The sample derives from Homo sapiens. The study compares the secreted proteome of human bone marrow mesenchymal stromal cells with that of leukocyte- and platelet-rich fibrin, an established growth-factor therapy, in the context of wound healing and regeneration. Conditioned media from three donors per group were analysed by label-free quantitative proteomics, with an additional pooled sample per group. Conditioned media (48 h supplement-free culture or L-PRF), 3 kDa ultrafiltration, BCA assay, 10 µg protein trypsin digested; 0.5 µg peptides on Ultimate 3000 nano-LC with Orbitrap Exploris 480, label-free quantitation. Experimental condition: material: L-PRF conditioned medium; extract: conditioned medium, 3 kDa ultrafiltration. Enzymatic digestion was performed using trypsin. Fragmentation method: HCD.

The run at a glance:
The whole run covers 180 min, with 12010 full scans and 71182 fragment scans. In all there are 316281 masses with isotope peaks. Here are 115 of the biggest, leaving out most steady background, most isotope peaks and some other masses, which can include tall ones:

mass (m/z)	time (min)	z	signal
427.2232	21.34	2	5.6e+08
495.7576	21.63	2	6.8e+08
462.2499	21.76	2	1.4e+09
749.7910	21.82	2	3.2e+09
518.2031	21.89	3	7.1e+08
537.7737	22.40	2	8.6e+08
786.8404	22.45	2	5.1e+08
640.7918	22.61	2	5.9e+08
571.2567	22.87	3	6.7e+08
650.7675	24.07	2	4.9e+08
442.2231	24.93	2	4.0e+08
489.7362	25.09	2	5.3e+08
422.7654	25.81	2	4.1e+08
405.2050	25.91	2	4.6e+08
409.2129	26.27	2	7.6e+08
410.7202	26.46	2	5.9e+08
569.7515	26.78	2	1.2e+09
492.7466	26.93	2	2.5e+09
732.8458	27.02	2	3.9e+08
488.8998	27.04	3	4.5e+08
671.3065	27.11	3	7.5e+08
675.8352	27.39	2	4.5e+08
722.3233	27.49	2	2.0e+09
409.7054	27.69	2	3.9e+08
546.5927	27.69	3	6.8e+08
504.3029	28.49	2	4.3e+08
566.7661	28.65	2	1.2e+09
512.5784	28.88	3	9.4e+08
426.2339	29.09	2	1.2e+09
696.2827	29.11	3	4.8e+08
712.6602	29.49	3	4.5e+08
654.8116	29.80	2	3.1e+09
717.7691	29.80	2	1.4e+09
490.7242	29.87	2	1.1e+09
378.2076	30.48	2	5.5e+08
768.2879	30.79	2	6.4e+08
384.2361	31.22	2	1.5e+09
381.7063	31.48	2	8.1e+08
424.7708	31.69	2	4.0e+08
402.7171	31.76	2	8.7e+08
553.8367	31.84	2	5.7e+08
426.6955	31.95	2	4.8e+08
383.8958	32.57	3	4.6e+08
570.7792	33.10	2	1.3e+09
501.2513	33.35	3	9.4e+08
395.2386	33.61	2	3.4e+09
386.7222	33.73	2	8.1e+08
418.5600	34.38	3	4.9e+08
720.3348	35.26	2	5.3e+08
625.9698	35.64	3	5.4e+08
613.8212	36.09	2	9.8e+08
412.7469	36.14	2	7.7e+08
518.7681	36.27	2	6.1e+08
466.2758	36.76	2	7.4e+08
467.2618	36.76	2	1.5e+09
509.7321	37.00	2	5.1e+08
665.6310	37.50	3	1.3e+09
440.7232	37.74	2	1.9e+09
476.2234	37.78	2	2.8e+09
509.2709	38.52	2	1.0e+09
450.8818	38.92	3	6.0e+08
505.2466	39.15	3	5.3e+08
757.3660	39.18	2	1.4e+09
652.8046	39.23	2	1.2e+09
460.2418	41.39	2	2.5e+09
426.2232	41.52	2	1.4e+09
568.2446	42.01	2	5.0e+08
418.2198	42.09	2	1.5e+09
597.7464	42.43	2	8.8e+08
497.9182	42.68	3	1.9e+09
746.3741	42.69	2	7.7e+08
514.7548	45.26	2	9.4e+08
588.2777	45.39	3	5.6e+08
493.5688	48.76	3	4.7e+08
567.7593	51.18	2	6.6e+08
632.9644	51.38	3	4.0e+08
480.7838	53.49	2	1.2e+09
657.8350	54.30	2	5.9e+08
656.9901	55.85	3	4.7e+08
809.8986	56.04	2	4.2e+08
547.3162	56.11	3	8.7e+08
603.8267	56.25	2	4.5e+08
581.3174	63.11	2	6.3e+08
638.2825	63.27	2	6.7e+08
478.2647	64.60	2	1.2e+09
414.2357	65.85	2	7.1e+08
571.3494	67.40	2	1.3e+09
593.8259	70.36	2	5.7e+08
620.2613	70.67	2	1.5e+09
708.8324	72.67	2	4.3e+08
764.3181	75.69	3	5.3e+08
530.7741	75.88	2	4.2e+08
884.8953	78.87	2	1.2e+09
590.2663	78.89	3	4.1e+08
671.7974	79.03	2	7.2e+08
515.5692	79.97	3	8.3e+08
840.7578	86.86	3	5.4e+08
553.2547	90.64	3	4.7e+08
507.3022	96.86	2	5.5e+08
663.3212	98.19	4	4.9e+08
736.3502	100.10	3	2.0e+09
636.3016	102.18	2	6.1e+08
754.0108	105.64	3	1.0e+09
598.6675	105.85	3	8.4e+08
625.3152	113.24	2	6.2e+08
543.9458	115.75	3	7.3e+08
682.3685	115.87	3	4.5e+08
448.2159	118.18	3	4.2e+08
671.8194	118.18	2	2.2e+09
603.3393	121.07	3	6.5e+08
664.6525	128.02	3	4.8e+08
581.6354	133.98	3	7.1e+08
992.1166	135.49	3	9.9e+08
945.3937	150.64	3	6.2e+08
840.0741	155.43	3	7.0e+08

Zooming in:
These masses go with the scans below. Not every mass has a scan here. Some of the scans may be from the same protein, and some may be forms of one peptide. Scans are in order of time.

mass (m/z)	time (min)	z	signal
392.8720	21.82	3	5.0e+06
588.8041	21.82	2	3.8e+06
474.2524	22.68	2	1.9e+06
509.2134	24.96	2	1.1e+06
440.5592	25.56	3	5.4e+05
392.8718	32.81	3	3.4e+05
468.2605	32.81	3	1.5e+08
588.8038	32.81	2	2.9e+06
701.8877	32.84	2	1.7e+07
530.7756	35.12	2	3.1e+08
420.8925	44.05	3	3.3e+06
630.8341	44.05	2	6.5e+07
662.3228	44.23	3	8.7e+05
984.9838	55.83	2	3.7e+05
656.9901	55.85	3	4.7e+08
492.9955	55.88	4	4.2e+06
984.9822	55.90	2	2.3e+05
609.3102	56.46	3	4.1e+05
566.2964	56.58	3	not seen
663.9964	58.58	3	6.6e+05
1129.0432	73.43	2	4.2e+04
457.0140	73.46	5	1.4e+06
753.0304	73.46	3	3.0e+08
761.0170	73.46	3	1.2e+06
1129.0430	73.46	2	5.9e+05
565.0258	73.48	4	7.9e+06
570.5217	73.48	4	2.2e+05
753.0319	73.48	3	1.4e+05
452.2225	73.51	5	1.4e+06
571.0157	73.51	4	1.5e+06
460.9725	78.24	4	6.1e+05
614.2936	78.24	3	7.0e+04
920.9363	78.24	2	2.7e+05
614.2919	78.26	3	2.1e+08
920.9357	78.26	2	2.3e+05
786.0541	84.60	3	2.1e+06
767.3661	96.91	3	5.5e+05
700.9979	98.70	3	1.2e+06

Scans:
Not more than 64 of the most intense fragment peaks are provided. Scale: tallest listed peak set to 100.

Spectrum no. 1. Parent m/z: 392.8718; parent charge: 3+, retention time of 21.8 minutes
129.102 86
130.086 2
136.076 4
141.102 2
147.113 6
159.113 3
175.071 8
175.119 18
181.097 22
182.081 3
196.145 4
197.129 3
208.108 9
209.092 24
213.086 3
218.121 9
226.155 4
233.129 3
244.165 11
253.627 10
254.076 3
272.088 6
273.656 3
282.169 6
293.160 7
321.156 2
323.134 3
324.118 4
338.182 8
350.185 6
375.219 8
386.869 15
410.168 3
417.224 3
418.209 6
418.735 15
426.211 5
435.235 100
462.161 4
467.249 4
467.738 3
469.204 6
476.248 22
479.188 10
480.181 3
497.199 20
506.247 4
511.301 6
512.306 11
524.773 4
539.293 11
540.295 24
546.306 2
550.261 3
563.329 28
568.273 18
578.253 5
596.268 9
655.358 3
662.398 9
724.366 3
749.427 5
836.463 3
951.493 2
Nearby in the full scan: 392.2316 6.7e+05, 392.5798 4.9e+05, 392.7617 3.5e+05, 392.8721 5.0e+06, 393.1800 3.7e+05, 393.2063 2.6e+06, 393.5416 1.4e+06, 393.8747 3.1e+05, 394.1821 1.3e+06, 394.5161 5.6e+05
ID: QPDSSVKPYR
ID confidence: near certain
Next best: none close
From: Fibrinogen beta chain (FGB, P02675)
Peak identities:
136.076 immonium Y
175.071 int(SS)
175.119 y1
208.108 b2-H2O
209.092 b2-NH3
213.086 int(PD)
218.121 y3++
226.155 int(KP)
273.656 y4-NH3++
282.169 y4++
321.156 y2-NH3
323.134 b3-H2O
324.118 b3-NH3
338.182 y2
350.185 y9+++
375.219 y6++
386.869 prec-H2O+++
410.168 b4-H2O
417.224 y3-H2O
418.209 y3-NH3
418.735 y7++
435.235 y3
467.738 y8-NH3++
476.248 y8++
497.199 b5-H2O
524.773 y9++
546.306 y4-NH3
563.329 y4
596.268 b6-H2O
662.398 y5
724.366 b7-H2O
749.427 y6
836.463 y7
951.493 y8

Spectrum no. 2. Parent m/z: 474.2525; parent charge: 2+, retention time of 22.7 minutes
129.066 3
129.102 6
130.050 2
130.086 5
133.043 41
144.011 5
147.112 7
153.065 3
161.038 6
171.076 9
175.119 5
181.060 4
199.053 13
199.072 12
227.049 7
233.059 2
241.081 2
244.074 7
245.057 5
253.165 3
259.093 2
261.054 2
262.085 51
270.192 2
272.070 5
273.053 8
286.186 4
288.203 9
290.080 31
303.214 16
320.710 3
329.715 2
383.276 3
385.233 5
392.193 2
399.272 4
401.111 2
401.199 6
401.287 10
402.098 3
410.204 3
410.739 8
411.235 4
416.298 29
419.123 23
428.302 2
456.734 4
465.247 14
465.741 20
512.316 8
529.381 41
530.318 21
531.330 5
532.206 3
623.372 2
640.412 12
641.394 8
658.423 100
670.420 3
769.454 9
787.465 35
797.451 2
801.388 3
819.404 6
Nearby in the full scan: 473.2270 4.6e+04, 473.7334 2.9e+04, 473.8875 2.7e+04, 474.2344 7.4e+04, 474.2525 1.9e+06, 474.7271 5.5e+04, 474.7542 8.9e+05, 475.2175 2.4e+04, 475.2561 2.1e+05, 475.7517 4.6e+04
ID: C(cam)EEIIRK
ID confidence: near certain
Next best: none close
From: Fibrinogen beta chain (FGB, P02675) (or a close relative)
Peak identities:
129.102 y1-H2O
130.086 y1-NH3
133.043 a1
147.112 y1
241.081 int(EE-H2O)
259.093 int(EE)
262.085 a2
270.192 int(IR)
272.070 b2-H2O
286.186 y2-NH3
290.080 b2
303.214 y2
320.710 y5-H2O++
329.715 y5++
383.276 int(IIR)
385.233 y6-H2O++
392.193 b6-H2O++
399.272 y3-NH3
401.111 b3-H2O
401.199 b6++
416.298 y3
419.123 b3
465.247 prec-H2O++
465.741 prec-NH3++
512.316 int(EIIR)
529.381 y4
532.206 b4
640.412 y5-H2O
641.394 y5-NH3
658.423 y5
769.454 y6-H2O
787.465 y6
801.388 b6

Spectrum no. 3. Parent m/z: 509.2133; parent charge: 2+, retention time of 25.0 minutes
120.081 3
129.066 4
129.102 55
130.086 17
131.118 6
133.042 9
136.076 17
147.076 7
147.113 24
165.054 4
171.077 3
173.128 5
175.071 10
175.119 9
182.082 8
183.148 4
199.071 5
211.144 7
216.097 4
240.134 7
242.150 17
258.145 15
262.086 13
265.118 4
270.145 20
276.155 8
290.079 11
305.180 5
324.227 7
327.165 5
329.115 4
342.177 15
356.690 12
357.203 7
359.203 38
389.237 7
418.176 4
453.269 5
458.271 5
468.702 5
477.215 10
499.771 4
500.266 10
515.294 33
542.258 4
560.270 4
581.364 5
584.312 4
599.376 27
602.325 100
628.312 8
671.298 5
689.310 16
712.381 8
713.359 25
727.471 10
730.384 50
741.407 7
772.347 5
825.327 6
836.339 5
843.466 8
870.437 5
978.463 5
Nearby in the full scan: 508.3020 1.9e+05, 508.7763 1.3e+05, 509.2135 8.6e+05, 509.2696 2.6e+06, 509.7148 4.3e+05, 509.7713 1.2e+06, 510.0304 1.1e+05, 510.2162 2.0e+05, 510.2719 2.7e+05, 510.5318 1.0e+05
ID: KGGETSEM(ox)Y
ID confidence: toss-up
Next best: none close
From: Fibrinogen beta chain (FGB, P02675), if the peptide is right
Peak identities:
136.076 immonium Y
182.082 y1
265.118 y2-CH4SO
329.115 y2
477.215 prec-CH4SO++
542.258 b6-H2O
560.270 b6
671.298 b7-H2O
689.310 b7
772.347 b8-CH4SO
825.327 y8-CH4SO
836.339 b8

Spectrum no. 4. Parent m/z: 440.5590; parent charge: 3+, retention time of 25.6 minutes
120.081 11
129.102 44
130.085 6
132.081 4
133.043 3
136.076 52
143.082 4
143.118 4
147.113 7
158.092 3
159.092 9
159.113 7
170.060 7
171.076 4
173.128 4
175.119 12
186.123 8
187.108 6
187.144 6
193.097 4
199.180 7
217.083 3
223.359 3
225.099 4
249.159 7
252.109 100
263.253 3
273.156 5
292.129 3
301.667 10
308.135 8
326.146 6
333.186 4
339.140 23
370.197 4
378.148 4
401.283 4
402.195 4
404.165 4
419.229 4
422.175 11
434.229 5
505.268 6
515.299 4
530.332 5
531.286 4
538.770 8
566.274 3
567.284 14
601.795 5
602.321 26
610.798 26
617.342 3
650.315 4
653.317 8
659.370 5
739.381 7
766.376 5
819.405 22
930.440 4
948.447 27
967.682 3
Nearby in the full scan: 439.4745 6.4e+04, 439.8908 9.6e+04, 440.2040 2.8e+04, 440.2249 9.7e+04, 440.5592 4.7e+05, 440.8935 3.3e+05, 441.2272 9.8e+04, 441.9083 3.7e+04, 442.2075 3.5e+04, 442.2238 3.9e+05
ID: VSGKEC(cam)EEIIR
ID confidence: near certain
Next best: none close
From: Fibrinogen beta chain (FGB, P02675)
Peak identities:
133.043 immonium C(cam)
158.092 y1-NH3
159.113 a2
175.119 y1
187.108 b2
273.156 int(SGK)
401.283 y3
402.195 int(SGKE)
530.332 y4
538.770 y8++
567.284 y9++
601.795 y10-H2O++
610.798 y10++
659.370 y5
819.405 y6
930.440 y7-H2O
948.447 y7

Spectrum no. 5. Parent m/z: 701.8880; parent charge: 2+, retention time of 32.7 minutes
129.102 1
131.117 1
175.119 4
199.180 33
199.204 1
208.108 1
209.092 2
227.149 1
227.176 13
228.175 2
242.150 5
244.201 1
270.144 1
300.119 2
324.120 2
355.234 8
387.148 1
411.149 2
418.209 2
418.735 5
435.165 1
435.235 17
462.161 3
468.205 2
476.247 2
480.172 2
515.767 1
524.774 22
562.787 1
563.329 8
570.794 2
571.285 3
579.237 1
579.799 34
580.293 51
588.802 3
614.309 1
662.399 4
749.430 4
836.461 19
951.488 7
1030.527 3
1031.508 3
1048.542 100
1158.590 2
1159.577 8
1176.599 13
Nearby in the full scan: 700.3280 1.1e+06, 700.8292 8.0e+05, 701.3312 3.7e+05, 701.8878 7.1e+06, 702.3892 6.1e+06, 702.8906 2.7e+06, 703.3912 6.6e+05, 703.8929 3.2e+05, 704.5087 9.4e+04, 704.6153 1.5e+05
Against scan 1, this peptide measures about 226.17 Da heavier. Shared peaks include scan 1's y4, y5, y6, y7, y7++, y8, y8++ and y9++.
ID: LIQPDSSVKPYR
ID confidence: near certain
Next best: none close
From: Fibrinogen beta chain (FGB, P02675)
Peak identities:
175.119 y1
199.180 a2
227.176 b2
242.150 int(IQ)
300.119 int(PDS)
355.234 b3
387.148 int(PDSS)
418.209 y3-NH3
418.735 y7++
435.235 y3
476.247 y8++
515.767 y9-H2O++
524.774 y9++
563.329 y4
579.799 y10-H2O++
580.293 y10-NH3++
588.802 y10++
614.309 int(PDSSVK)
662.399 y5
749.430 y6
836.461 y7
951.488 y8
1030.527 y9-H2O
1031.508 y9-NH3
1048.542 y9
1158.590 y10-H2O
1159.577 y10-NH3
1176.599 y10

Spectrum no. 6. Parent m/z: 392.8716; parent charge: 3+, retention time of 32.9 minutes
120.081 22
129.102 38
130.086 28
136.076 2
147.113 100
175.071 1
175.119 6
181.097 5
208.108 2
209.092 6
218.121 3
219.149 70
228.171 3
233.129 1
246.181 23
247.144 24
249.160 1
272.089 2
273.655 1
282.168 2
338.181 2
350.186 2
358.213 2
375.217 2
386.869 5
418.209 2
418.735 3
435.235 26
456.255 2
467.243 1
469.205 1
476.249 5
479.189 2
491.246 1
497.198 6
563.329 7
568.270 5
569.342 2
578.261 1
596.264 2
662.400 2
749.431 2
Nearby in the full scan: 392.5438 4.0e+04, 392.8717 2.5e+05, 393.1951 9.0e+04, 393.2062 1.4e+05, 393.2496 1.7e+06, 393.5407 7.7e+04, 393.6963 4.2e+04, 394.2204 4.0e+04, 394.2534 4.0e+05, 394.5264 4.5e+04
Same precursor as scan 1, but 11 min later. The peaks in common include scan 1's y4, y4++, y5, y6, y6++, y7++, y8++ and y9+++.
ID: QPDSSVKPYR
ID confidence: near certain
Next best: none close
From: Fibrinogen beta chain (FGB, P02675)
Peak identities:
136.076 immonium Y
175.119 y1
208.108 b2-H2O
209.092 b2-NH3
218.121 y3++
273.655 y4-NH3++
282.168 y4++
338.181 y2
350.186 y9+++
375.217 y6++
386.869 prec-H2O+++
418.209 y3-NH3
418.735 y7++
435.235 y3
467.243 y8-H2O++
476.249 y8++
497.198 b5-H2O
563.329 y4
596.264 b6-H2O
662.400 y5
749.431 y6

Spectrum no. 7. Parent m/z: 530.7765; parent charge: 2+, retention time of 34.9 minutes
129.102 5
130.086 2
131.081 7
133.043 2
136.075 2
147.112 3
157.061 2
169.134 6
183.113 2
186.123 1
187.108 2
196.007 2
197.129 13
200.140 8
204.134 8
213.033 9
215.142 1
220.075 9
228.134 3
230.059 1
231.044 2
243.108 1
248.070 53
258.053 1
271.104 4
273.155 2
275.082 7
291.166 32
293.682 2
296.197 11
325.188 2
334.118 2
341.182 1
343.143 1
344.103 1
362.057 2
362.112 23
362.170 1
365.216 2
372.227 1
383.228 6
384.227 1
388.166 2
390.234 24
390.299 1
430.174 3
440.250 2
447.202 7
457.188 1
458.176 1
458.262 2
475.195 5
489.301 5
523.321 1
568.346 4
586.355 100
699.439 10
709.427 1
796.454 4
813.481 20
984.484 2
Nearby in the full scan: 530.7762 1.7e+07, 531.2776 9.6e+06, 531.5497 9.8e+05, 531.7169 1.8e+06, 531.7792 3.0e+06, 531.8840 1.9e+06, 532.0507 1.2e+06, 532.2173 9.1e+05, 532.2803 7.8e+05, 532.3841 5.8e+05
ID: SC(cam)NIPVVSGK
ID confidence: near certain
Next best: none close
From: Fibrinogen beta chain (FGB, P02675)
Peak identities:
129.102 y1-H2O
130.086 y1-NH3
133.043 immonium C(cam)
147.112 y1
169.134 int(PV-CO)
186.123 y2-H2O
187.108 y2-NH3
197.129 int(PV)
200.140 int(NI-CO)
204.134 y2
220.075 a2
228.134 int(NI)
230.059 b2-H2O
248.070 b2
273.155 y3-H2O
275.082 int(C(cam)N)
291.166 y3
293.682 y6++
296.197 int(PVV)
325.188 int(NIP)
334.118 a3
344.103 b3-H2O
362.112 b3
372.227 y4-H2O
383.228 int(PVVS)
388.166 int(C(cam)NI)
390.234 y4
440.250 int(PVVSG)
447.202 a4
457.188 b4-H2O
475.195 b4
489.301 y5
568.346 y6-H2O
586.355 y6
699.439 y7
796.454 y8-NH3
813.481 y8

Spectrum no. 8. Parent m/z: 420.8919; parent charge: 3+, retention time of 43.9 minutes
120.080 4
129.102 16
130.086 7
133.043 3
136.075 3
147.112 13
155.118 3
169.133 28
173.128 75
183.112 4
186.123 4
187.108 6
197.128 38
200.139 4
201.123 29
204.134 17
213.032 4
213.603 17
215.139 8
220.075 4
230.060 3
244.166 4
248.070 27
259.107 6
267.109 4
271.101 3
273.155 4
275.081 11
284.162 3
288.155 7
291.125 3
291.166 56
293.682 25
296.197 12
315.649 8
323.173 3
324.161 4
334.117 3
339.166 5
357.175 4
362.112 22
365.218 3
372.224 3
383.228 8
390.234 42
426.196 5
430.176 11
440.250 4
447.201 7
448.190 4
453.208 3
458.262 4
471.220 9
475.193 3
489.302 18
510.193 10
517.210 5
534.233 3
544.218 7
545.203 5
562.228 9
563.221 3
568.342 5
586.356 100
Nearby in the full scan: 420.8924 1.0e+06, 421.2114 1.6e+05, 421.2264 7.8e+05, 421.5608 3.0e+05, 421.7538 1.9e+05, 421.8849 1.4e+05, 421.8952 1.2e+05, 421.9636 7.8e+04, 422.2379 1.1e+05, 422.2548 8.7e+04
Relative to scan 7, this peptide measures about 200.12 Da heavier. Shared peaks include that scan's y1, y2, y3, y4, y5, y6 and y6++. Shifted by that mass: that scan's b2 to 448.190 (b4 here), b3 to 562.228 (b5 here).
ID: TVSC(cam)NIPVVSGK
ID confidence: near certain
Next best: none close
From: Fibrinogen beta chain (FGB, P02675)
Peak identities:
129.102 y1-H2O
130.086 y1-NH3
133.043 immonium C(cam)
147.112 y1
169.133 int(PV-CO)
173.128 a2
183.112 b2-H2O
186.123 y2-H2O
187.108 y2-NH3
197.128 int(PV)
201.123 b2
204.134 y2
220.075 int(SC(cam)-CO)
230.060 int(SC(cam)-H2O)
248.070 int(SC(cam))
273.155 y3-H2O
275.081 int(C(cam)N)
288.155 b3
291.166 y3
293.682 y6++
296.197 int(PVV)
362.112 int(SC(cam)N)
372.224 y4-H2O
383.228 int(PVVS)
390.234 y4
430.176 b4-H2O
440.250 int(PVVSG)
448.190 b4
475.193 int(SC(cam)NI)
489.302 y5
534.233 a5
544.218 b5-H2O
545.203 b5-NH3
562.228 b5
568.342 y6-H2O
586.356 y6

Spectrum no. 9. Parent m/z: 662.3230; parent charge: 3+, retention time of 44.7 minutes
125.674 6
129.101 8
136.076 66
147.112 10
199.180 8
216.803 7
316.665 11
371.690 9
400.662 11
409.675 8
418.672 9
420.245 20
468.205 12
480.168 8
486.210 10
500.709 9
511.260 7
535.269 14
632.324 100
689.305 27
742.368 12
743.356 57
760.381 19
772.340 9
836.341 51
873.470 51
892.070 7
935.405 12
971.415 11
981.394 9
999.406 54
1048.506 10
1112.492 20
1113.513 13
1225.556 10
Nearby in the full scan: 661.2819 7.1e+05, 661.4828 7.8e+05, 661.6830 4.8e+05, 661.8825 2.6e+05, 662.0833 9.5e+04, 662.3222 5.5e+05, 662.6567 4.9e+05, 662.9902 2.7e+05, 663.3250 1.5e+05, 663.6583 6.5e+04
ID: KGGETSEM(ox)YLIQPDSSVK
ID confidence: near certain
Next best: none close
From: Fibrinogen beta chain (FGB, P02675)
Peak identities:
129.101 y1-H2O
136.076 immonium Y
147.112 y1
316.665 y6++
371.690 y7-H2O++
409.675 b8-H2O++
418.672 b8++
420.245 y4
535.269 y5
632.324 y6
689.305 b7
742.368 y7-H2O
743.356 y7-NH3
760.381 y7
772.340 b8-CH4SO
836.341 b8
873.470 y8
935.405 b9-CH4SO
971.415 a9
981.394 b9-H2O
999.406 b9
1112.492 b10

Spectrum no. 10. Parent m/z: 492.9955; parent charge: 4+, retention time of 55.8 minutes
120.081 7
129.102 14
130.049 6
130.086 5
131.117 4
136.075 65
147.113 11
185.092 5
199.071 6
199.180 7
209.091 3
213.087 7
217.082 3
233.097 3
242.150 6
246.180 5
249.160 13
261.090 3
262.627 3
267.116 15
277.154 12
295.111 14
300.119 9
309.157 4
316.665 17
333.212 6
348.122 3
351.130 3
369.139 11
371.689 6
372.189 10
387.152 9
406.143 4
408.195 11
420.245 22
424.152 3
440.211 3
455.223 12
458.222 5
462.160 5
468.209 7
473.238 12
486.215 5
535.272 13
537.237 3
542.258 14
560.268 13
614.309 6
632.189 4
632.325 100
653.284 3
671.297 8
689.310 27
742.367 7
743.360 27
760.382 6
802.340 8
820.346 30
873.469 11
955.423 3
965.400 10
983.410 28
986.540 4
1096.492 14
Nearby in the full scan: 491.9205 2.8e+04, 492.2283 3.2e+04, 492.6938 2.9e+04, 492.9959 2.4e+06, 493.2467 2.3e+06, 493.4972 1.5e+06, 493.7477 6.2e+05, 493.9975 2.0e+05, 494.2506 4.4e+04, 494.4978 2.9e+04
Compared with scan 9, this peptide measures about 15.99 Da lighter. Recurring here: scan 9's b7, y1, y4, y5, y6, y6++, y7 and y8. Moved by the same mass: that scan's b8 to 820.346, b9 to 983.410, b10 to 1096.492.
ID: KGGETSEMYLIQPDSSVK
ID confidence: near certain
Next best: none close
From: Fibrinogen beta chain (FGB, P02675)
Peak identities:
129.102 y1-H2O
130.086 y1-NH3
136.075 immonium Y
147.113 y1
185.092 int(PD-CO)
199.071 int(SE-H2O)
213.087 int(PD)
217.082 int(SE)
233.097 int(EM-CO)
242.150 int(IQ)
246.180 y2
249.160 int(YL-CO)
261.090 int(EM)
267.116 int(MY-CO)
277.154 int(YL)
295.111 int(MY)
300.119 int(PDS)
316.665 y6++
333.212 y3
348.122 int(SEM)
371.689 y7-H2O++
372.189 b4
387.152 int(PDSS)
406.143 int(EMY-H2O)
408.195 int(MYL)
420.245 y4
424.152 int(EMY)
455.223 b5-H2O
473.238 b5
535.272 y5
537.237 int(EMYL)
542.258 b6-H2O
560.268 b6
614.309 y6-H2O
632.325 y6
671.297 b7-H2O
689.310 b7
742.367 y7-H2O
743.360 y7-NH3
760.382 y7
802.340 b8-H2O
820.346 b8
873.469 y8
955.423 a9
965.400 b9-H2O
983.410 b9
986.540 y9
1096.492 b10

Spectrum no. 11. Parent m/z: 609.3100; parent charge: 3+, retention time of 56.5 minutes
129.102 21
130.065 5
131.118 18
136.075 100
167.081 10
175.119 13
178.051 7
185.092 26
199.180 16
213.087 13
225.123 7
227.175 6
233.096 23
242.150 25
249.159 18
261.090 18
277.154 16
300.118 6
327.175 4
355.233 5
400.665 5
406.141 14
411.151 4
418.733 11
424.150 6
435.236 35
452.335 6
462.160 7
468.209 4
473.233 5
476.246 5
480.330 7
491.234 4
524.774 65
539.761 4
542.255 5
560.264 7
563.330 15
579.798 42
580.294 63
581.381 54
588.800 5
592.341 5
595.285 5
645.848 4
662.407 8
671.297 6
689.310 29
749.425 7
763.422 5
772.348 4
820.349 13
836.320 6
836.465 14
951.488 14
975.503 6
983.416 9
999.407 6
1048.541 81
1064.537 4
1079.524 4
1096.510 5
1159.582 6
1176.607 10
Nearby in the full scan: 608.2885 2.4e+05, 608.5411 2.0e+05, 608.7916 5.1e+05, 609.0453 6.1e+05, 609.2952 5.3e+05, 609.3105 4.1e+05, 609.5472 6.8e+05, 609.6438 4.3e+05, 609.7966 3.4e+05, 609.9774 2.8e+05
Relative to scan 5, the neutral mass is about 423.15 Da heavier. Recurring here: scan 5's y7, y7++, y8, y8++, y9, y9++, y10 and y10++.
ID: EMYLIQPDSSVKPYR
ID confidence: near certain
Next best: none close
From: Fibrinogen beta chain (FGB, P02675)
Peak identities:
136.075 immonium Y
175.119 y1
185.092 int(PD-CO)
199.180 int(LI-CO)
213.087 int(PD)
227.175 int(LI)
233.096 a2
242.150 int(IQ)
249.159 int(YL-CO)
261.090 b2
277.154 int(YL)
300.118 int(PDS)
355.233 int(LIQ)
406.141 b3-H2O
418.733 y7++
424.150 b3
435.236 y3
476.246 y8++
524.774 y9++
563.330 y4
579.798 y10-H2O++
580.294 y10-NH3++
588.800 y10++
662.407 y5
749.425 y6
836.465 y7
951.488 y8
1048.541 y9
1159.582 y10-NH3
1176.607 y10

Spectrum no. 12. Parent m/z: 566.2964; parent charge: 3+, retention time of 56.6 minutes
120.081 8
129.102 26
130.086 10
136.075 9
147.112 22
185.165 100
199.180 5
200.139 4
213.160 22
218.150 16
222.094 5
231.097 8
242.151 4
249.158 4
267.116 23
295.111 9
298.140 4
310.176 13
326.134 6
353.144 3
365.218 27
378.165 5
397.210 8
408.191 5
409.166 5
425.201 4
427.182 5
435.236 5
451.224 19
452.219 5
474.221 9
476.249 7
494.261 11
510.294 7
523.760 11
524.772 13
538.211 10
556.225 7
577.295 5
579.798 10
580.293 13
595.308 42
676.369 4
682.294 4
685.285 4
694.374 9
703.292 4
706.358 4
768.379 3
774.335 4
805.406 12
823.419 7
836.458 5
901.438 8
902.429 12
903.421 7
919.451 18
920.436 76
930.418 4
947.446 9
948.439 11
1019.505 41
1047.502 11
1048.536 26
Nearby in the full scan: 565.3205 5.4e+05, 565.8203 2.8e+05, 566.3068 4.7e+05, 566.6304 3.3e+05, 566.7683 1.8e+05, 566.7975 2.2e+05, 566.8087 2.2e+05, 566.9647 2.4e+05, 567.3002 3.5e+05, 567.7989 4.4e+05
Against scan 11, the neutral mass is about 129.04 Da lighter. Recurring here: that scan's y3, y7, y8++, y9 and y9++. Moved by the same mass: that scan's b3 to 295.111 (b2 here).
ID: MYLIQPDSSVKPYR
ID confidence: near certain
Next best: none close
From: Fibrinogen beta chain (FGB, P02675)
Peak identities:
136.075 immonium Y
267.116 a2
295.111 b2
408.191 b3
435.236 y3
476.249 y8++
524.772 y9++
579.798 y10-H2O++
580.293 y10-NH3++
836.458 y7
948.439 b8
1048.536 y9

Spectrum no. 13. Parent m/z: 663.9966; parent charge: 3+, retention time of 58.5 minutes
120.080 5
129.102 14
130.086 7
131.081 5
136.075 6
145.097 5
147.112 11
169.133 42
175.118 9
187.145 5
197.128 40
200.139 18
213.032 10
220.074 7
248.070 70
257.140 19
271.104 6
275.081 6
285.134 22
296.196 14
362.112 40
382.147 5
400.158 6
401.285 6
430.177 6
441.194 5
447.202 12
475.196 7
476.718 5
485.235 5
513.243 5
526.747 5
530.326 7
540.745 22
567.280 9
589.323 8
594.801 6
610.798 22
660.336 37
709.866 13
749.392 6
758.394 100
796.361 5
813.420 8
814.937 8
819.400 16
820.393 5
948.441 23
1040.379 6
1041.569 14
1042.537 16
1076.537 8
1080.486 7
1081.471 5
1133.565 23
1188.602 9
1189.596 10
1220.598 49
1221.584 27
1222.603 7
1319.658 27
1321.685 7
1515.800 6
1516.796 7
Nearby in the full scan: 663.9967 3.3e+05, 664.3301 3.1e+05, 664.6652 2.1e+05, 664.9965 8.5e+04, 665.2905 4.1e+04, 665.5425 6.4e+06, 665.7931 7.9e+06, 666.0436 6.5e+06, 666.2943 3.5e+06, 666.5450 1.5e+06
Against scan 4, this peptide measures about 670.31 Da heavier. Shared peaks include that scan's y1, y3, y4, y6, y7, y9++ and y10++.
ID: SC(cam)NIPVVSGKEC(cam)EEIIR
ID confidence: near certain
Next best: none close
From: Fibrinogen beta chain (FGB, P02675)
Peak identities:
169.133 int(PV-CO)
175.118 y1
197.128 int(PV)
220.074 a2
248.070 b2
275.081 int(C(cam)N)
296.196 int(PVV)
362.112 b3
401.285 y3
447.202 a4
475.196 b4
530.326 y4
567.280 y9++
610.798 y10++
660.336 y11++
709.866 y12++
749.392 y13-H2O++
758.394 y13++
814.937 y14++
819.400 y6
948.441 y7
1042.537 b10
1076.537 y8
1133.565 y9
1220.598 y10
1319.658 y11
1515.800 y13
1516.796 y13 M+1

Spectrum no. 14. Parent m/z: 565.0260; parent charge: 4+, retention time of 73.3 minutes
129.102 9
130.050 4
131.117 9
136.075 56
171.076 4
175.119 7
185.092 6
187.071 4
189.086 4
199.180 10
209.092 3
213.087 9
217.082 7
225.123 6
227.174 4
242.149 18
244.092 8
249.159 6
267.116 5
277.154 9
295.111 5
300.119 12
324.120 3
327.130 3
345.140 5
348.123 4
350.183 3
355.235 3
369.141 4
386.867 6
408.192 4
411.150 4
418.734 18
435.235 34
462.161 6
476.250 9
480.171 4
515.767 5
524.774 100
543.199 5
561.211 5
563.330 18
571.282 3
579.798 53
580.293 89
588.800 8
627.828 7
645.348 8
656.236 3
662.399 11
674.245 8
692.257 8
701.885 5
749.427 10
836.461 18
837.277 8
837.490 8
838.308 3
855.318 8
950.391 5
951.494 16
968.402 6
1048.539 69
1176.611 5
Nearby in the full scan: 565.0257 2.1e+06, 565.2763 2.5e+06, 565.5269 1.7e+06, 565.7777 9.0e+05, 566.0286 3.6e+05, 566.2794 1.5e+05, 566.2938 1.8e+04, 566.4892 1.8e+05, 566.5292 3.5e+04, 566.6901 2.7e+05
Compared with scan 11, the neutral mass is about 431.17 Da heavier. Recurring here: scan 11's y7, y7++, y8, y8++, y9, y9++, y10 and y10++. Moved by the same mass: that scan's b2 to 692.257 (b7 here), b3 to 855.318 (b8 here).
ID: GGETSEMYLIQPDSSVKPYR
ID confidence: near certain
Next best: none close
From: Fibrinogen beta chain (FGB, P02675)
Peak identities:
136.075 immonium Y
171.076 int(TS-H2O)
175.119 y1
185.092 int(PD-CO)
187.071 int(GE)
189.086 int(TS)
199.180 int(LI-CO)
213.087 int(PD)
217.082 int(SE)
227.174 int(LI)
242.149 int(IQ)
244.092 b3
249.159 int(YL-CO)
267.116 int(MY-CO)
277.154 int(YL)
295.111 int(MY)
300.119 int(PDS)
327.130 b4-H2O
345.140 b4
348.123 int(SEM)
350.183 y9+++
355.235 int(LIQ)
408.192 int(MYL)
418.734 y7++
435.235 y3
476.250 y8++
515.767 y9-H2O++
524.774 y9++
543.199 b6-H2O
561.211 b6
563.330 y4
579.798 y10-H2O++
580.293 y10-NH3++
588.800 y10++
645.348 y11++
662.399 y5
674.245 b7-H2O
692.257 b7
701.885 y12++
749.427 y6
836.461 y7
855.318 b8
950.391 b9-H2O
951.494 y8
968.402 b9
1048.539 y9
1176.611 y10

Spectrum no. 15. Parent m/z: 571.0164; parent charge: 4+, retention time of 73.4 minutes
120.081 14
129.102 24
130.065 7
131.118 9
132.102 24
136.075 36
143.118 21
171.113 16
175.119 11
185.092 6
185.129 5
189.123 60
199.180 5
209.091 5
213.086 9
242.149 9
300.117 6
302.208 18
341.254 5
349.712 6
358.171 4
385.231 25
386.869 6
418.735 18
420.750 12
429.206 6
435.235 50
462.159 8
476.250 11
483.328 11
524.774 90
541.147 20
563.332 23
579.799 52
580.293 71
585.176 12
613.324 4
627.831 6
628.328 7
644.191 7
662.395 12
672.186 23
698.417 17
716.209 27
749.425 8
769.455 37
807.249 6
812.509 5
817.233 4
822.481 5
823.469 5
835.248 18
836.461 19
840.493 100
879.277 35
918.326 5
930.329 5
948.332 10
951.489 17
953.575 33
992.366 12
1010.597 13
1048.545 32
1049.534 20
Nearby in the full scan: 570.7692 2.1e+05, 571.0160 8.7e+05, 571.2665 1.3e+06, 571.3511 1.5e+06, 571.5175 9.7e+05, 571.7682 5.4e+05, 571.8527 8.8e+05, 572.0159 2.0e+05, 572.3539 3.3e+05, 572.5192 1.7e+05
Against scan 14, the neutral mass is about 23.96 Da heavier. Recurring here: that scan's y5, y6, y7, y7++, y8, y8++, y9 and y9++. Shifted by that mass: that scan's b6 to 585.176, b7 to 716.209, b8 to 879.277, b9 to 992.366.
ID: GGETSEMYLIQPDSSVKPYR + an aluminium ion in place of three protons (+23.958 Da) (site open)
ID confidence: very likely
Next best: none close
From: Fibrinogen beta chain (FGB, P02675)
Peak identities:
136.075 immonium Y
175.119 y1
185.092 int(PD-CO)
213.086 int(PD)
242.149 int(IQ)
300.117 int(PDS)
418.735 y7++
435.235 y3
476.250 y8++
524.774 y9++
563.332 y4
579.799 y10-H2O++
580.293 y10-NH3++
585.176 b6
662.395 y5
716.209 b7
749.425 y6
836.461 y7
879.277 b8
951.489 y8
992.366 b9
1048.545 y9

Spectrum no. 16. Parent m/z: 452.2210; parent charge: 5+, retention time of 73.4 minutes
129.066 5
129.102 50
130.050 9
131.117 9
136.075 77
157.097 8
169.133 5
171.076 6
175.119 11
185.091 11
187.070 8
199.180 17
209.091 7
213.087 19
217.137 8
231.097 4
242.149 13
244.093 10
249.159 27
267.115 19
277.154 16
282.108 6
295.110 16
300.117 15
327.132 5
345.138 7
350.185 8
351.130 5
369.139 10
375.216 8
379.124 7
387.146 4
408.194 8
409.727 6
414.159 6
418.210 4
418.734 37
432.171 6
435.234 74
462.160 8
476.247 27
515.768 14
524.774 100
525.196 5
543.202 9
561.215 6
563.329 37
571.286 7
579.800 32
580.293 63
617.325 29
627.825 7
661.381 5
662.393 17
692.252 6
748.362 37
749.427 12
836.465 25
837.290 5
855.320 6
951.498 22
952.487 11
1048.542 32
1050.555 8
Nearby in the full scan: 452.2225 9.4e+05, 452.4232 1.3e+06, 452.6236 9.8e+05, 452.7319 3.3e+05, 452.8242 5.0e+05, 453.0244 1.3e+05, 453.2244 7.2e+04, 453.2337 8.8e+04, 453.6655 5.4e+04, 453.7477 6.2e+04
Same neutral mass as scan 14, in a different charge state and at about the same time. Shared peaks include that scan's y6, y7, y7++, y8, y8++, y9, y9++ and y9+++.
ID: GGETSEMYLIQPDSSVKPYR
ID confidence: near certain
Next best: none close
From: Fibrinogen beta chain (FGB, P02675)
Peak identities:
136.075 immonium Y
175.119 y1
185.091 int(PD-CO)
187.070 int(GE)
213.087 int(PD)
231.097 int(ET)
242.149 int(IQ)
244.093 b3
249.159 int(YL-CO)
267.115 int(MY-CO)
277.154 int(YL)
282.108 int(PDS-H2O)
295.110 int(MY)
300.117 int(PDS)
327.132 b4-H2O
345.138 b4
350.185 y9+++
375.216 y6++
408.194 int(MYL)
409.727 y7-H2O++
414.159 b5-H2O
418.210 y3-NH3
418.734 y7++
432.171 b5
435.234 y3
476.247 y8++
515.768 y9-H2O++
524.774 y9++
543.202 b6-H2O
561.215 b6
563.329 y4
579.800 y10-H2O++
580.293 y10-NH3++
662.393 y5
692.252 b7
749.427 y6
836.465 y7
855.320 b8
951.498 y8
1048.542 y9

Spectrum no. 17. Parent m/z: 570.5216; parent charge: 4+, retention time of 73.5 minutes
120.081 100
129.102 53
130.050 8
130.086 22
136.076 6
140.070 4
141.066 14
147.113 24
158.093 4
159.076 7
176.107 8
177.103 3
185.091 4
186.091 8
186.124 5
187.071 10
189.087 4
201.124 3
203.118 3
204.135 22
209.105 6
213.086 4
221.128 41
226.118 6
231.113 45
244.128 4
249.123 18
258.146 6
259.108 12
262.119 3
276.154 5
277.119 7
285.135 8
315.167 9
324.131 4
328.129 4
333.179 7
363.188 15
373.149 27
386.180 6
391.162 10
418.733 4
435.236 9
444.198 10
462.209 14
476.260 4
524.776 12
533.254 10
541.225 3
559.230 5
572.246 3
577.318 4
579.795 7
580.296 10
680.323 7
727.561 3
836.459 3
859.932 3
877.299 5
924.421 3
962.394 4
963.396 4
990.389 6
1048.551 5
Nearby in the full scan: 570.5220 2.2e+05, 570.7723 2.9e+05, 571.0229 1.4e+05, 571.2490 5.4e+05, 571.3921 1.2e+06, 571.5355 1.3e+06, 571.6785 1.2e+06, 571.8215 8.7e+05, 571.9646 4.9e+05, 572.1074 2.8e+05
ID: GGETSEMYLIQPDSSVKPYR and a sodium ion in place of a proton (+21.982 Da), position not fixed by the fragments
ID confidence: long shot
Next best: none close
From: Fibrinogen beta chain (FGB, P02675), if the peptide is right
Peak identities:
136.076 immonium Y
158.093 y1-NH3
418.733 y7++
435.236 y3
524.776 y9++
579.795 y10-H2O++
580.296 y10-NH3++
836.459 y7
877.299 b8
962.394 a9
963.396 a9 M+1
990.389 b9
1048.551 y9

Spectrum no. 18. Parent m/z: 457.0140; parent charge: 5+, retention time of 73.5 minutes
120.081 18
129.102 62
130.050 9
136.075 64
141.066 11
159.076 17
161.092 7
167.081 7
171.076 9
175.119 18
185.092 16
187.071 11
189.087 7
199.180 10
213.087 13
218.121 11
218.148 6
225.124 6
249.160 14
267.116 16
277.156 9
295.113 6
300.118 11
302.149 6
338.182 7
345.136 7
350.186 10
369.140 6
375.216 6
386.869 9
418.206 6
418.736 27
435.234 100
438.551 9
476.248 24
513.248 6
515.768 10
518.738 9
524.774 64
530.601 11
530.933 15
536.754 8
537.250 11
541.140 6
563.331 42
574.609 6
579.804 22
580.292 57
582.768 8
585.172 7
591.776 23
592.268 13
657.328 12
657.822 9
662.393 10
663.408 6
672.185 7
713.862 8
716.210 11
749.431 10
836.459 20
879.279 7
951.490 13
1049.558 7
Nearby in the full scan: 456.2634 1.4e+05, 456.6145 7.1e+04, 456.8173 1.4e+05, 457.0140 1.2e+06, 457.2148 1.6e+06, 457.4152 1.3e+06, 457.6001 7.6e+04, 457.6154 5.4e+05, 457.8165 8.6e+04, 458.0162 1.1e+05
Same neutral mass as scan 15, in a different charge state and at about the same time. Recurring here: scan 15's y4, y5, y6, y7, y7++, y8, y8++ and y9++.
ID: GGETSEMYLIQPDSSVKPYR, carrying an aluminium ion in place of three protons (+23.958 Da) at an undetermined site
ID confidence: very likely
Next best: none close
From: Fibrinogen beta chain (FGB, P02675)
Peak identities:
136.075 immonium Y
159.076 int(GE-CO)
161.092 int(TS-CO)
171.076 int(TS-H2O)
175.119 y1
185.092 int(PD-CO)
187.071 int(GE)
189.087 int(TS)
213.087 int(PD)
218.121 y3++
249.160 int(YL-CO)
267.116 int(MY-CO)
277.156 int(YL)
295.113 int(MY)
300.118 int(PDS)
338.182 y2
345.136 b4
350.186 y9+++
375.216 y6++
418.206 y3-NH3
418.736 y7++
435.234 y3
476.248 y8++
515.768 y9-H2O++
524.774 y9++
563.331 y4
579.804 y10-H2O++
580.292 y10-NH3++
585.172 b6
662.393 y5
716.210 b7
749.431 y6
836.459 y7
879.279 b8
951.490 y8

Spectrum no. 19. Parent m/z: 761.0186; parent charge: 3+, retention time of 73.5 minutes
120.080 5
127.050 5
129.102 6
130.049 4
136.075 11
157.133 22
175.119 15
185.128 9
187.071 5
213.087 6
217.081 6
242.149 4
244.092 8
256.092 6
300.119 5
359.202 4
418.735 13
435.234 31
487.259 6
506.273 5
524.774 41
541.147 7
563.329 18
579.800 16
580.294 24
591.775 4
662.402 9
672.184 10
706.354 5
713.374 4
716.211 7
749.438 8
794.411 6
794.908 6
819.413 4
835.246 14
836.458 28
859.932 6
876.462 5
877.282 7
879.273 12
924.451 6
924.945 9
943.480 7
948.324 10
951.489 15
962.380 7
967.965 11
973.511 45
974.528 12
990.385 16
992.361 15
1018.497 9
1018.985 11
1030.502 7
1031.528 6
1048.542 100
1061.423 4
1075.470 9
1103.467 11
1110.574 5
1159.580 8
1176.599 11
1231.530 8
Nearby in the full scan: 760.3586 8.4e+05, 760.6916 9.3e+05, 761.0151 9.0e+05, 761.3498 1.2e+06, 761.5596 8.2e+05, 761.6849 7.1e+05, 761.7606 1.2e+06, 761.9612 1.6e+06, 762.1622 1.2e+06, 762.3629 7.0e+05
The same neutral mass as scan 18, in a different charge state and at about the same time. The peaks in common include scan 18's y1, y3, y4, y5, y7, y7++, y8 and y9++.
ID: GGETSEMYLIQPDSSVKPYR with an aluminium ion in place of three protons (+23.958 Da); the site is not settled
ID confidence: very likely
Next best: none close
From: Fibrinogen beta chain (FGB, P02675)
Peak identities:
136.075 immonium Y
175.119 y1
187.071 int(GE)
213.087 int(PD)
242.149 int(IQ)
244.092 b3
300.119 int(PDS)
418.735 y7++
435.234 y3
524.774 y9++
563.329 y4
579.800 y10-H2O++
580.294 y10-NH3++
662.402 y5
716.211 b7
836.458 y7
879.273 b8
951.489 y8
992.361 b9
1048.542 y9
1159.580 y10-NH3
1176.599 y10

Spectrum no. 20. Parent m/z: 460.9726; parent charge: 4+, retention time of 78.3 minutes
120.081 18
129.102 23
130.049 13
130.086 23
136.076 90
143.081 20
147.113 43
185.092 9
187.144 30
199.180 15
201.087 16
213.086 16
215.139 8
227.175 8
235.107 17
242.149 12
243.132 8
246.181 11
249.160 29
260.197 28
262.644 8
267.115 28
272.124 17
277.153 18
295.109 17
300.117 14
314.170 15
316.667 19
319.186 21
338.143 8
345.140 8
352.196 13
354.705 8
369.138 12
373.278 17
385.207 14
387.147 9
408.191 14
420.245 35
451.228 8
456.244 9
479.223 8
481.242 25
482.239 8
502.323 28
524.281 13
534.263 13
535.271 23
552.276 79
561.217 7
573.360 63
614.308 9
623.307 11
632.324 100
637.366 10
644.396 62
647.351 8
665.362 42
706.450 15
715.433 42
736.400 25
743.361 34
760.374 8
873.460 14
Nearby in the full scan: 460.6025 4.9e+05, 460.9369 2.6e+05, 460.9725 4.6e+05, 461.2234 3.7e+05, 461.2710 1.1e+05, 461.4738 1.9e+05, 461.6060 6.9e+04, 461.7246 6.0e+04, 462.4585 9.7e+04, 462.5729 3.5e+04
Relative to scan 10, this peptide measures about 128.09 Da lighter. The peaks in common include that scan's y1, y2, y4, y5, y6, y6++ and y8. Shifted by that mass: scan 10's b5 to 345.140 (b4 here), b7 to 561.217 (b6 here).
ID: GGETSEMYLIQPDSSVK
ID confidence: near certain
Next best: none close
From: Fibrinogen beta chain (FGB, P02675)
Peak identities:
129.102 y1-H2O
130.086 y1-NH3
136.076 immonium Y
147.113 y1
246.181 y2
300.117 int(PDS)
316.667 y6++
345.140 b4
408.191 int(MYL)
420.245 y4
535.271 y5
561.217 b6
614.308 y6-H2O
632.324 y6
743.361 y7-NH3
873.460 y8

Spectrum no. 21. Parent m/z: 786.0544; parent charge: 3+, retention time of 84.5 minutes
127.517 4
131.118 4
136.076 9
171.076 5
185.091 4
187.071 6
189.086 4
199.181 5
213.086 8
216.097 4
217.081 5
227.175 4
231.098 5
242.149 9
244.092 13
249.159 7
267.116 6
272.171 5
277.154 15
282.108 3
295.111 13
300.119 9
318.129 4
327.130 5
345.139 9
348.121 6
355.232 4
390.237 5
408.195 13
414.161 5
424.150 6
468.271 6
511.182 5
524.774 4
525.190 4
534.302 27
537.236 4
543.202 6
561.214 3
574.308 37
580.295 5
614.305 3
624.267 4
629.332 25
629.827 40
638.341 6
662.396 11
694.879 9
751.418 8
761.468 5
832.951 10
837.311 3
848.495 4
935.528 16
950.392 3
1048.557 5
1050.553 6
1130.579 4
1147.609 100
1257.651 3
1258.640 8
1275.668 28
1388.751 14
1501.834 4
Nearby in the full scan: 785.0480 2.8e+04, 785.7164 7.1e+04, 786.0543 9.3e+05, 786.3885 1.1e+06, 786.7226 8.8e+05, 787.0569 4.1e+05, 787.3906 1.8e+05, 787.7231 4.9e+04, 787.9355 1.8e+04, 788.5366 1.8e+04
Compared with scan 14, the neutral mass is about 99.07 Da heavier. Recurring here: scan 14's b3, b4 and b6. Shifted by that mass: that scan's y3 to 534.302 (y4 here), y4 to 662.396 (y5 here), y5 to 761.468 (y6 here), y6 to 848.495 (y7 here), y7 to 935.528 (y8 here).
ID: GGETSEMYLIQPDSSVKPYRV
ID confidence: near certain
Next best: none close
From: Fibrinogen beta chain (FGB, P02675)
Peak identities:
136.076 immonium Y
171.076 int(TS-H2O)
185.091 int(PD-CO)
187.071 int(GE)
189.086 int(TS)
199.181 int(LI-CO)
213.086 int(PD)
216.097 a3
217.081 int(SE)
227.175 int(LI)
231.098 int(ET)
242.149 int(IQ)
244.092 b3
249.159 int(YL-CO)
267.116 int(MY-CO)
277.154 int(YL)
282.108 int(PDS-H2O)
295.111 int(MY)
300.119 int(PDS)
318.129 int(ETS)
327.130 b4-H2O
345.139 b4
348.121 int(SEM)
355.232 int(LIQ)
390.237 int(YLI)
408.195 int(MYL)
414.161 b5-H2O
424.150 int(EMY)
468.271 y8++
511.182 int(SEMY)
534.302 y4
537.236 int(EMYL)
543.202 b6-H2O
561.214 b6
574.308 y10++
629.332 y11-H2O++
629.827 y11-NH3++
638.341 y11++
662.396 y5
694.879 y12++
751.418 y13++
761.468 y6
832.951 y14++
837.311 b8-H2O
848.495 y7
935.528 y8
950.392 b9-H2O
1050.553 y9
1130.579 y10-NH3
1147.609 y10
1257.651 y11-H2O
1258.640 y11-NH3
1275.668 y11
1388.751 y12
1501.834 y13

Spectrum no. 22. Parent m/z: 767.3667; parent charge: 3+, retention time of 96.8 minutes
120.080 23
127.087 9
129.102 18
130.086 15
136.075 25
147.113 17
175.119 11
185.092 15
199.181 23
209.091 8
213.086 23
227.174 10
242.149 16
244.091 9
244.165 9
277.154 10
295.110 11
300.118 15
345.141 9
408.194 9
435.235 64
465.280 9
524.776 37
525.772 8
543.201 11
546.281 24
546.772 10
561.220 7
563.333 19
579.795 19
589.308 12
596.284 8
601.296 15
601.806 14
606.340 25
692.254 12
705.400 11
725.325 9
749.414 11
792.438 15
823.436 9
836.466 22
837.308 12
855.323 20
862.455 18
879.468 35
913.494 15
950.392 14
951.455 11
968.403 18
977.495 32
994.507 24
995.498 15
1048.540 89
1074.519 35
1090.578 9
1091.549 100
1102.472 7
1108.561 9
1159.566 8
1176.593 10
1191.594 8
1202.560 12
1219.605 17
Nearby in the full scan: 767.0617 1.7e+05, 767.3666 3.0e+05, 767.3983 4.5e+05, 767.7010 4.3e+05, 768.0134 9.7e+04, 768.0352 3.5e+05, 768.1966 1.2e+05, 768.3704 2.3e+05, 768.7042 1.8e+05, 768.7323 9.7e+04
Relative to scan 14, the neutral mass is about 43.00 Da heavier. Recurring here: that scan's b3, b4, b6, b7, b8, b9, y1 and y3. Shifted by that mass: scan 14's y4 to 606.340, y5 to 705.400, y6 to 792.438, y7 to 879.468, y8 to 994.507.
ID: GGETSEMYLIQPDSSVK(carb)PYR
ID confidence: very likely
Next best: none close
From: Fibrinogen beta chain (FGB, P02675)
Peak identities:
136.075 immonium Y
175.119 y1
185.092 int(PD-CO)
199.181 int(LI-CO)
213.086 int(PD)
227.174 int(LI)
242.149 int(IQ)
244.091 b3
277.154 int(YL)
295.110 int(MY)
300.118 int(PDS)
345.141 b4
408.194 int(MYL)
435.235 y3
543.201 b6-H2O
546.281 y9++
561.220 b6
589.308 y4-NH3
601.296 y10-H2O++
606.340 y4
692.254 b7
705.400 y5
792.438 y6
837.308 b8-H2O
855.323 b8
862.455 y7-NH3
879.468 y7
950.392 b9-H2O
968.403 b9
994.507 y8
1074.519 y9-NH3
1091.549 y9
1219.605 y10

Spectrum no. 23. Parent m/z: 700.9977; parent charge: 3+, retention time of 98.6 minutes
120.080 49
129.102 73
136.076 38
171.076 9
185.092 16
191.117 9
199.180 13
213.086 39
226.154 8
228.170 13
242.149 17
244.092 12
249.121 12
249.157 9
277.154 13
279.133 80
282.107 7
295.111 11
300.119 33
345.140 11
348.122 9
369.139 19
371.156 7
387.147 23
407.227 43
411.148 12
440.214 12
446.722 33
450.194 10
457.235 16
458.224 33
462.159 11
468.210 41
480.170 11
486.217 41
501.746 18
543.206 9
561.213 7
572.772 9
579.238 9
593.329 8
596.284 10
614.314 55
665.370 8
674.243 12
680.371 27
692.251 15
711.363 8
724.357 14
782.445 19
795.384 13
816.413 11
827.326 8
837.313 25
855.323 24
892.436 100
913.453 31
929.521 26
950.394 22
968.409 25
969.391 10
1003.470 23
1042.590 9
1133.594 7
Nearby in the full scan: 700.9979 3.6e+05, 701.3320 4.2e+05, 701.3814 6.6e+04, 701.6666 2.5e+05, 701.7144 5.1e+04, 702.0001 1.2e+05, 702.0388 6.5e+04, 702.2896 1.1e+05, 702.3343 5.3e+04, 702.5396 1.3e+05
Compared with scan 16, this peptide measures about 156.10 Da lighter. Recurring here: that scan's b3, b4, b6, b7 and b8. Shifted by that mass: that scan's y3 to 279.133 (y2 here), y4 to 407.227 (y3 here), y6 to 593.329 (y5 here), y7 to 680.371 (y6 here), y8 to 795.384 (y7 here).
ID: GGETSEMYLIQPDSSVKPY
ID confidence: near certain
Next best: none close
From: Fibrinogen beta chain (FGB, P02675)
Peak identities:
136.076 immonium Y
185.092 int(PD-CO)
213.086 int(PD)
226.154 int(KP)
228.170 int(VK)
242.149 int(IQ)
244.092 b3
249.157 int(YL-CO)
277.154 int(YL)
279.133 y2
282.107 int(PDS-H2O)
295.111 int(MY)
300.119 int(PDS)
345.140 b4
348.122 int(SEM)
387.147 int(PDSS)
407.227 y3
446.722 y8++
486.217 int(PDSSV)
501.746 y9-H2O++
543.206 b6-H2O
561.213 b6
593.329 y5
614.314 int(PDSSVK)
674.243 b7-H2O
680.371 y6
692.251 b7
795.384 y7
827.326 a8
837.313 b8-H2O
855.323 b8
892.436 y8
950.394 b9-H2O
968.409 b9
1003.470 y9-NH3
1133.594 y10

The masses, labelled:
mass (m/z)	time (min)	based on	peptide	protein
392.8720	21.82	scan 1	QPDSSVKPYR	FGB
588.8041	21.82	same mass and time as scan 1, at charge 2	QPDSSVKPYR	FGB
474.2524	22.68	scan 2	C(cam)EEIIRK	FGB (or a close relative)
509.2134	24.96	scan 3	KGGETSEM(ox)Y (uncertain)	FGB, if the peptide is right
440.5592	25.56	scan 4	VSGKEC(cam)EEIIR	FGB
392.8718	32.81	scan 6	QPDSSVKPYR	FGB
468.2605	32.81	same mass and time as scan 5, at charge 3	LIQPDSSVKPYR	FGB
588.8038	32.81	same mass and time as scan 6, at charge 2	QPDSSVKPYR	FGB
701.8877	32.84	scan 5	LIQPDSSVKPYR	FGB
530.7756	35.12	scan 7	SC(cam)NIPVVSGK	FGB
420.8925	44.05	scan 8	TVSC(cam)NIPVVSGK	FGB
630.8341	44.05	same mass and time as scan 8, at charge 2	TVSC(cam)NIPVVSGK	FGB
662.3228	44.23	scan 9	KGGETSEM(ox)YLIQPDSSVK	FGB
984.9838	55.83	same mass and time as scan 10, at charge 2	KGGETSEMYLIQPDSSVK	FGB
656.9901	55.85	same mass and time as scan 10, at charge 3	KGGETSEMYLIQPDSSVK	FGB
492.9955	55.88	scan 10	KGGETSEMYLIQPDSSVK	FGB
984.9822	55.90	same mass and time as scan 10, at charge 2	KGGETSEMYLIQPDSSVK	FGB
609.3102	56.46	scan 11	EMYLIQPDSSVKPYR	FGB
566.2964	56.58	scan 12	MYLIQPDSSVKPYR	FGB
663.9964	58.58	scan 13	SC(cam)NIPVVSGKEC(cam)EEIIR	FGB
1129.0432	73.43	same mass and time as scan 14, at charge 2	GGETSEMYLIQPDSSVKPYR	FGB
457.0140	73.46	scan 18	GGETSEMYLIQPDSSVKPYR with an aluminium ion in place of three protons (+23.958 Da); the site is not settled	FGB
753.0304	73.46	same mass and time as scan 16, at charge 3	GGETSEMYLIQPDSSVKPYR	FGB
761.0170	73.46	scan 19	GGETSEMYLIQPDSSVKPYR, carrying an aluminium ion in place of three protons (+23.958 Da) at an undetermined site	FGB
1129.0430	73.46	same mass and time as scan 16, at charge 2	GGETSEMYLIQPDSSVKPYR	FGB
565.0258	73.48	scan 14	GGETSEMYLIQPDSSVKPYR	FGB
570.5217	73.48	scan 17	GGETSEMYLIQPDSSVKPYR and a sodium ion in place of a proton (+21.982 Da), position not fixed by the fragments (only a guess)	FGB, if the peptide is right
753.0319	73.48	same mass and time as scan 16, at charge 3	GGETSEMYLIQPDSSVKPYR	FGB
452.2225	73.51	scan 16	GGETSEMYLIQPDSSVKPYR	FGB
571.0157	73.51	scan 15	GGETSEMYLIQPDSSVKPYR with an aluminium ion in place of three protons (+23.958 Da) (unlocalised)	FGB
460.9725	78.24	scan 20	GGETSEMYLIQPDSSVK	FGB
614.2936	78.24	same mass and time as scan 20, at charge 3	GGETSEMYLIQPDSSVK	FGB
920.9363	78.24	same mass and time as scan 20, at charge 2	GGETSEMYLIQPDSSVK	FGB
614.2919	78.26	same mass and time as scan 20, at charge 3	GGETSEMYLIQPDSSVK	FGB
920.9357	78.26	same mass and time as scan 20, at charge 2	GGETSEMYLIQPDSSVK	FGB
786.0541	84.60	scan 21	GGETSEMYLIQPDSSVKPYRV	FGB
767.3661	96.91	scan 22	GGETSEMYLIQPDSSVK(carb)PYR	FGB
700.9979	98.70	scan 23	GGETSEMYLIQPDSSVKPY	FGB

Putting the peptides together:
- Scans 1, 2, 4, 5, 6, 7, 8, 9, 10, 11, 12, 13, 14, 15, 16, 18, 19, 20, 21, 22 and 23: 14 peptides of Fibrinogen beta chain (FGB, P02675). These scans cover residues 228-268 of its 491 residues. 1 of the peptides could also come from a close relative. Scans 3 and 17 may belong here too.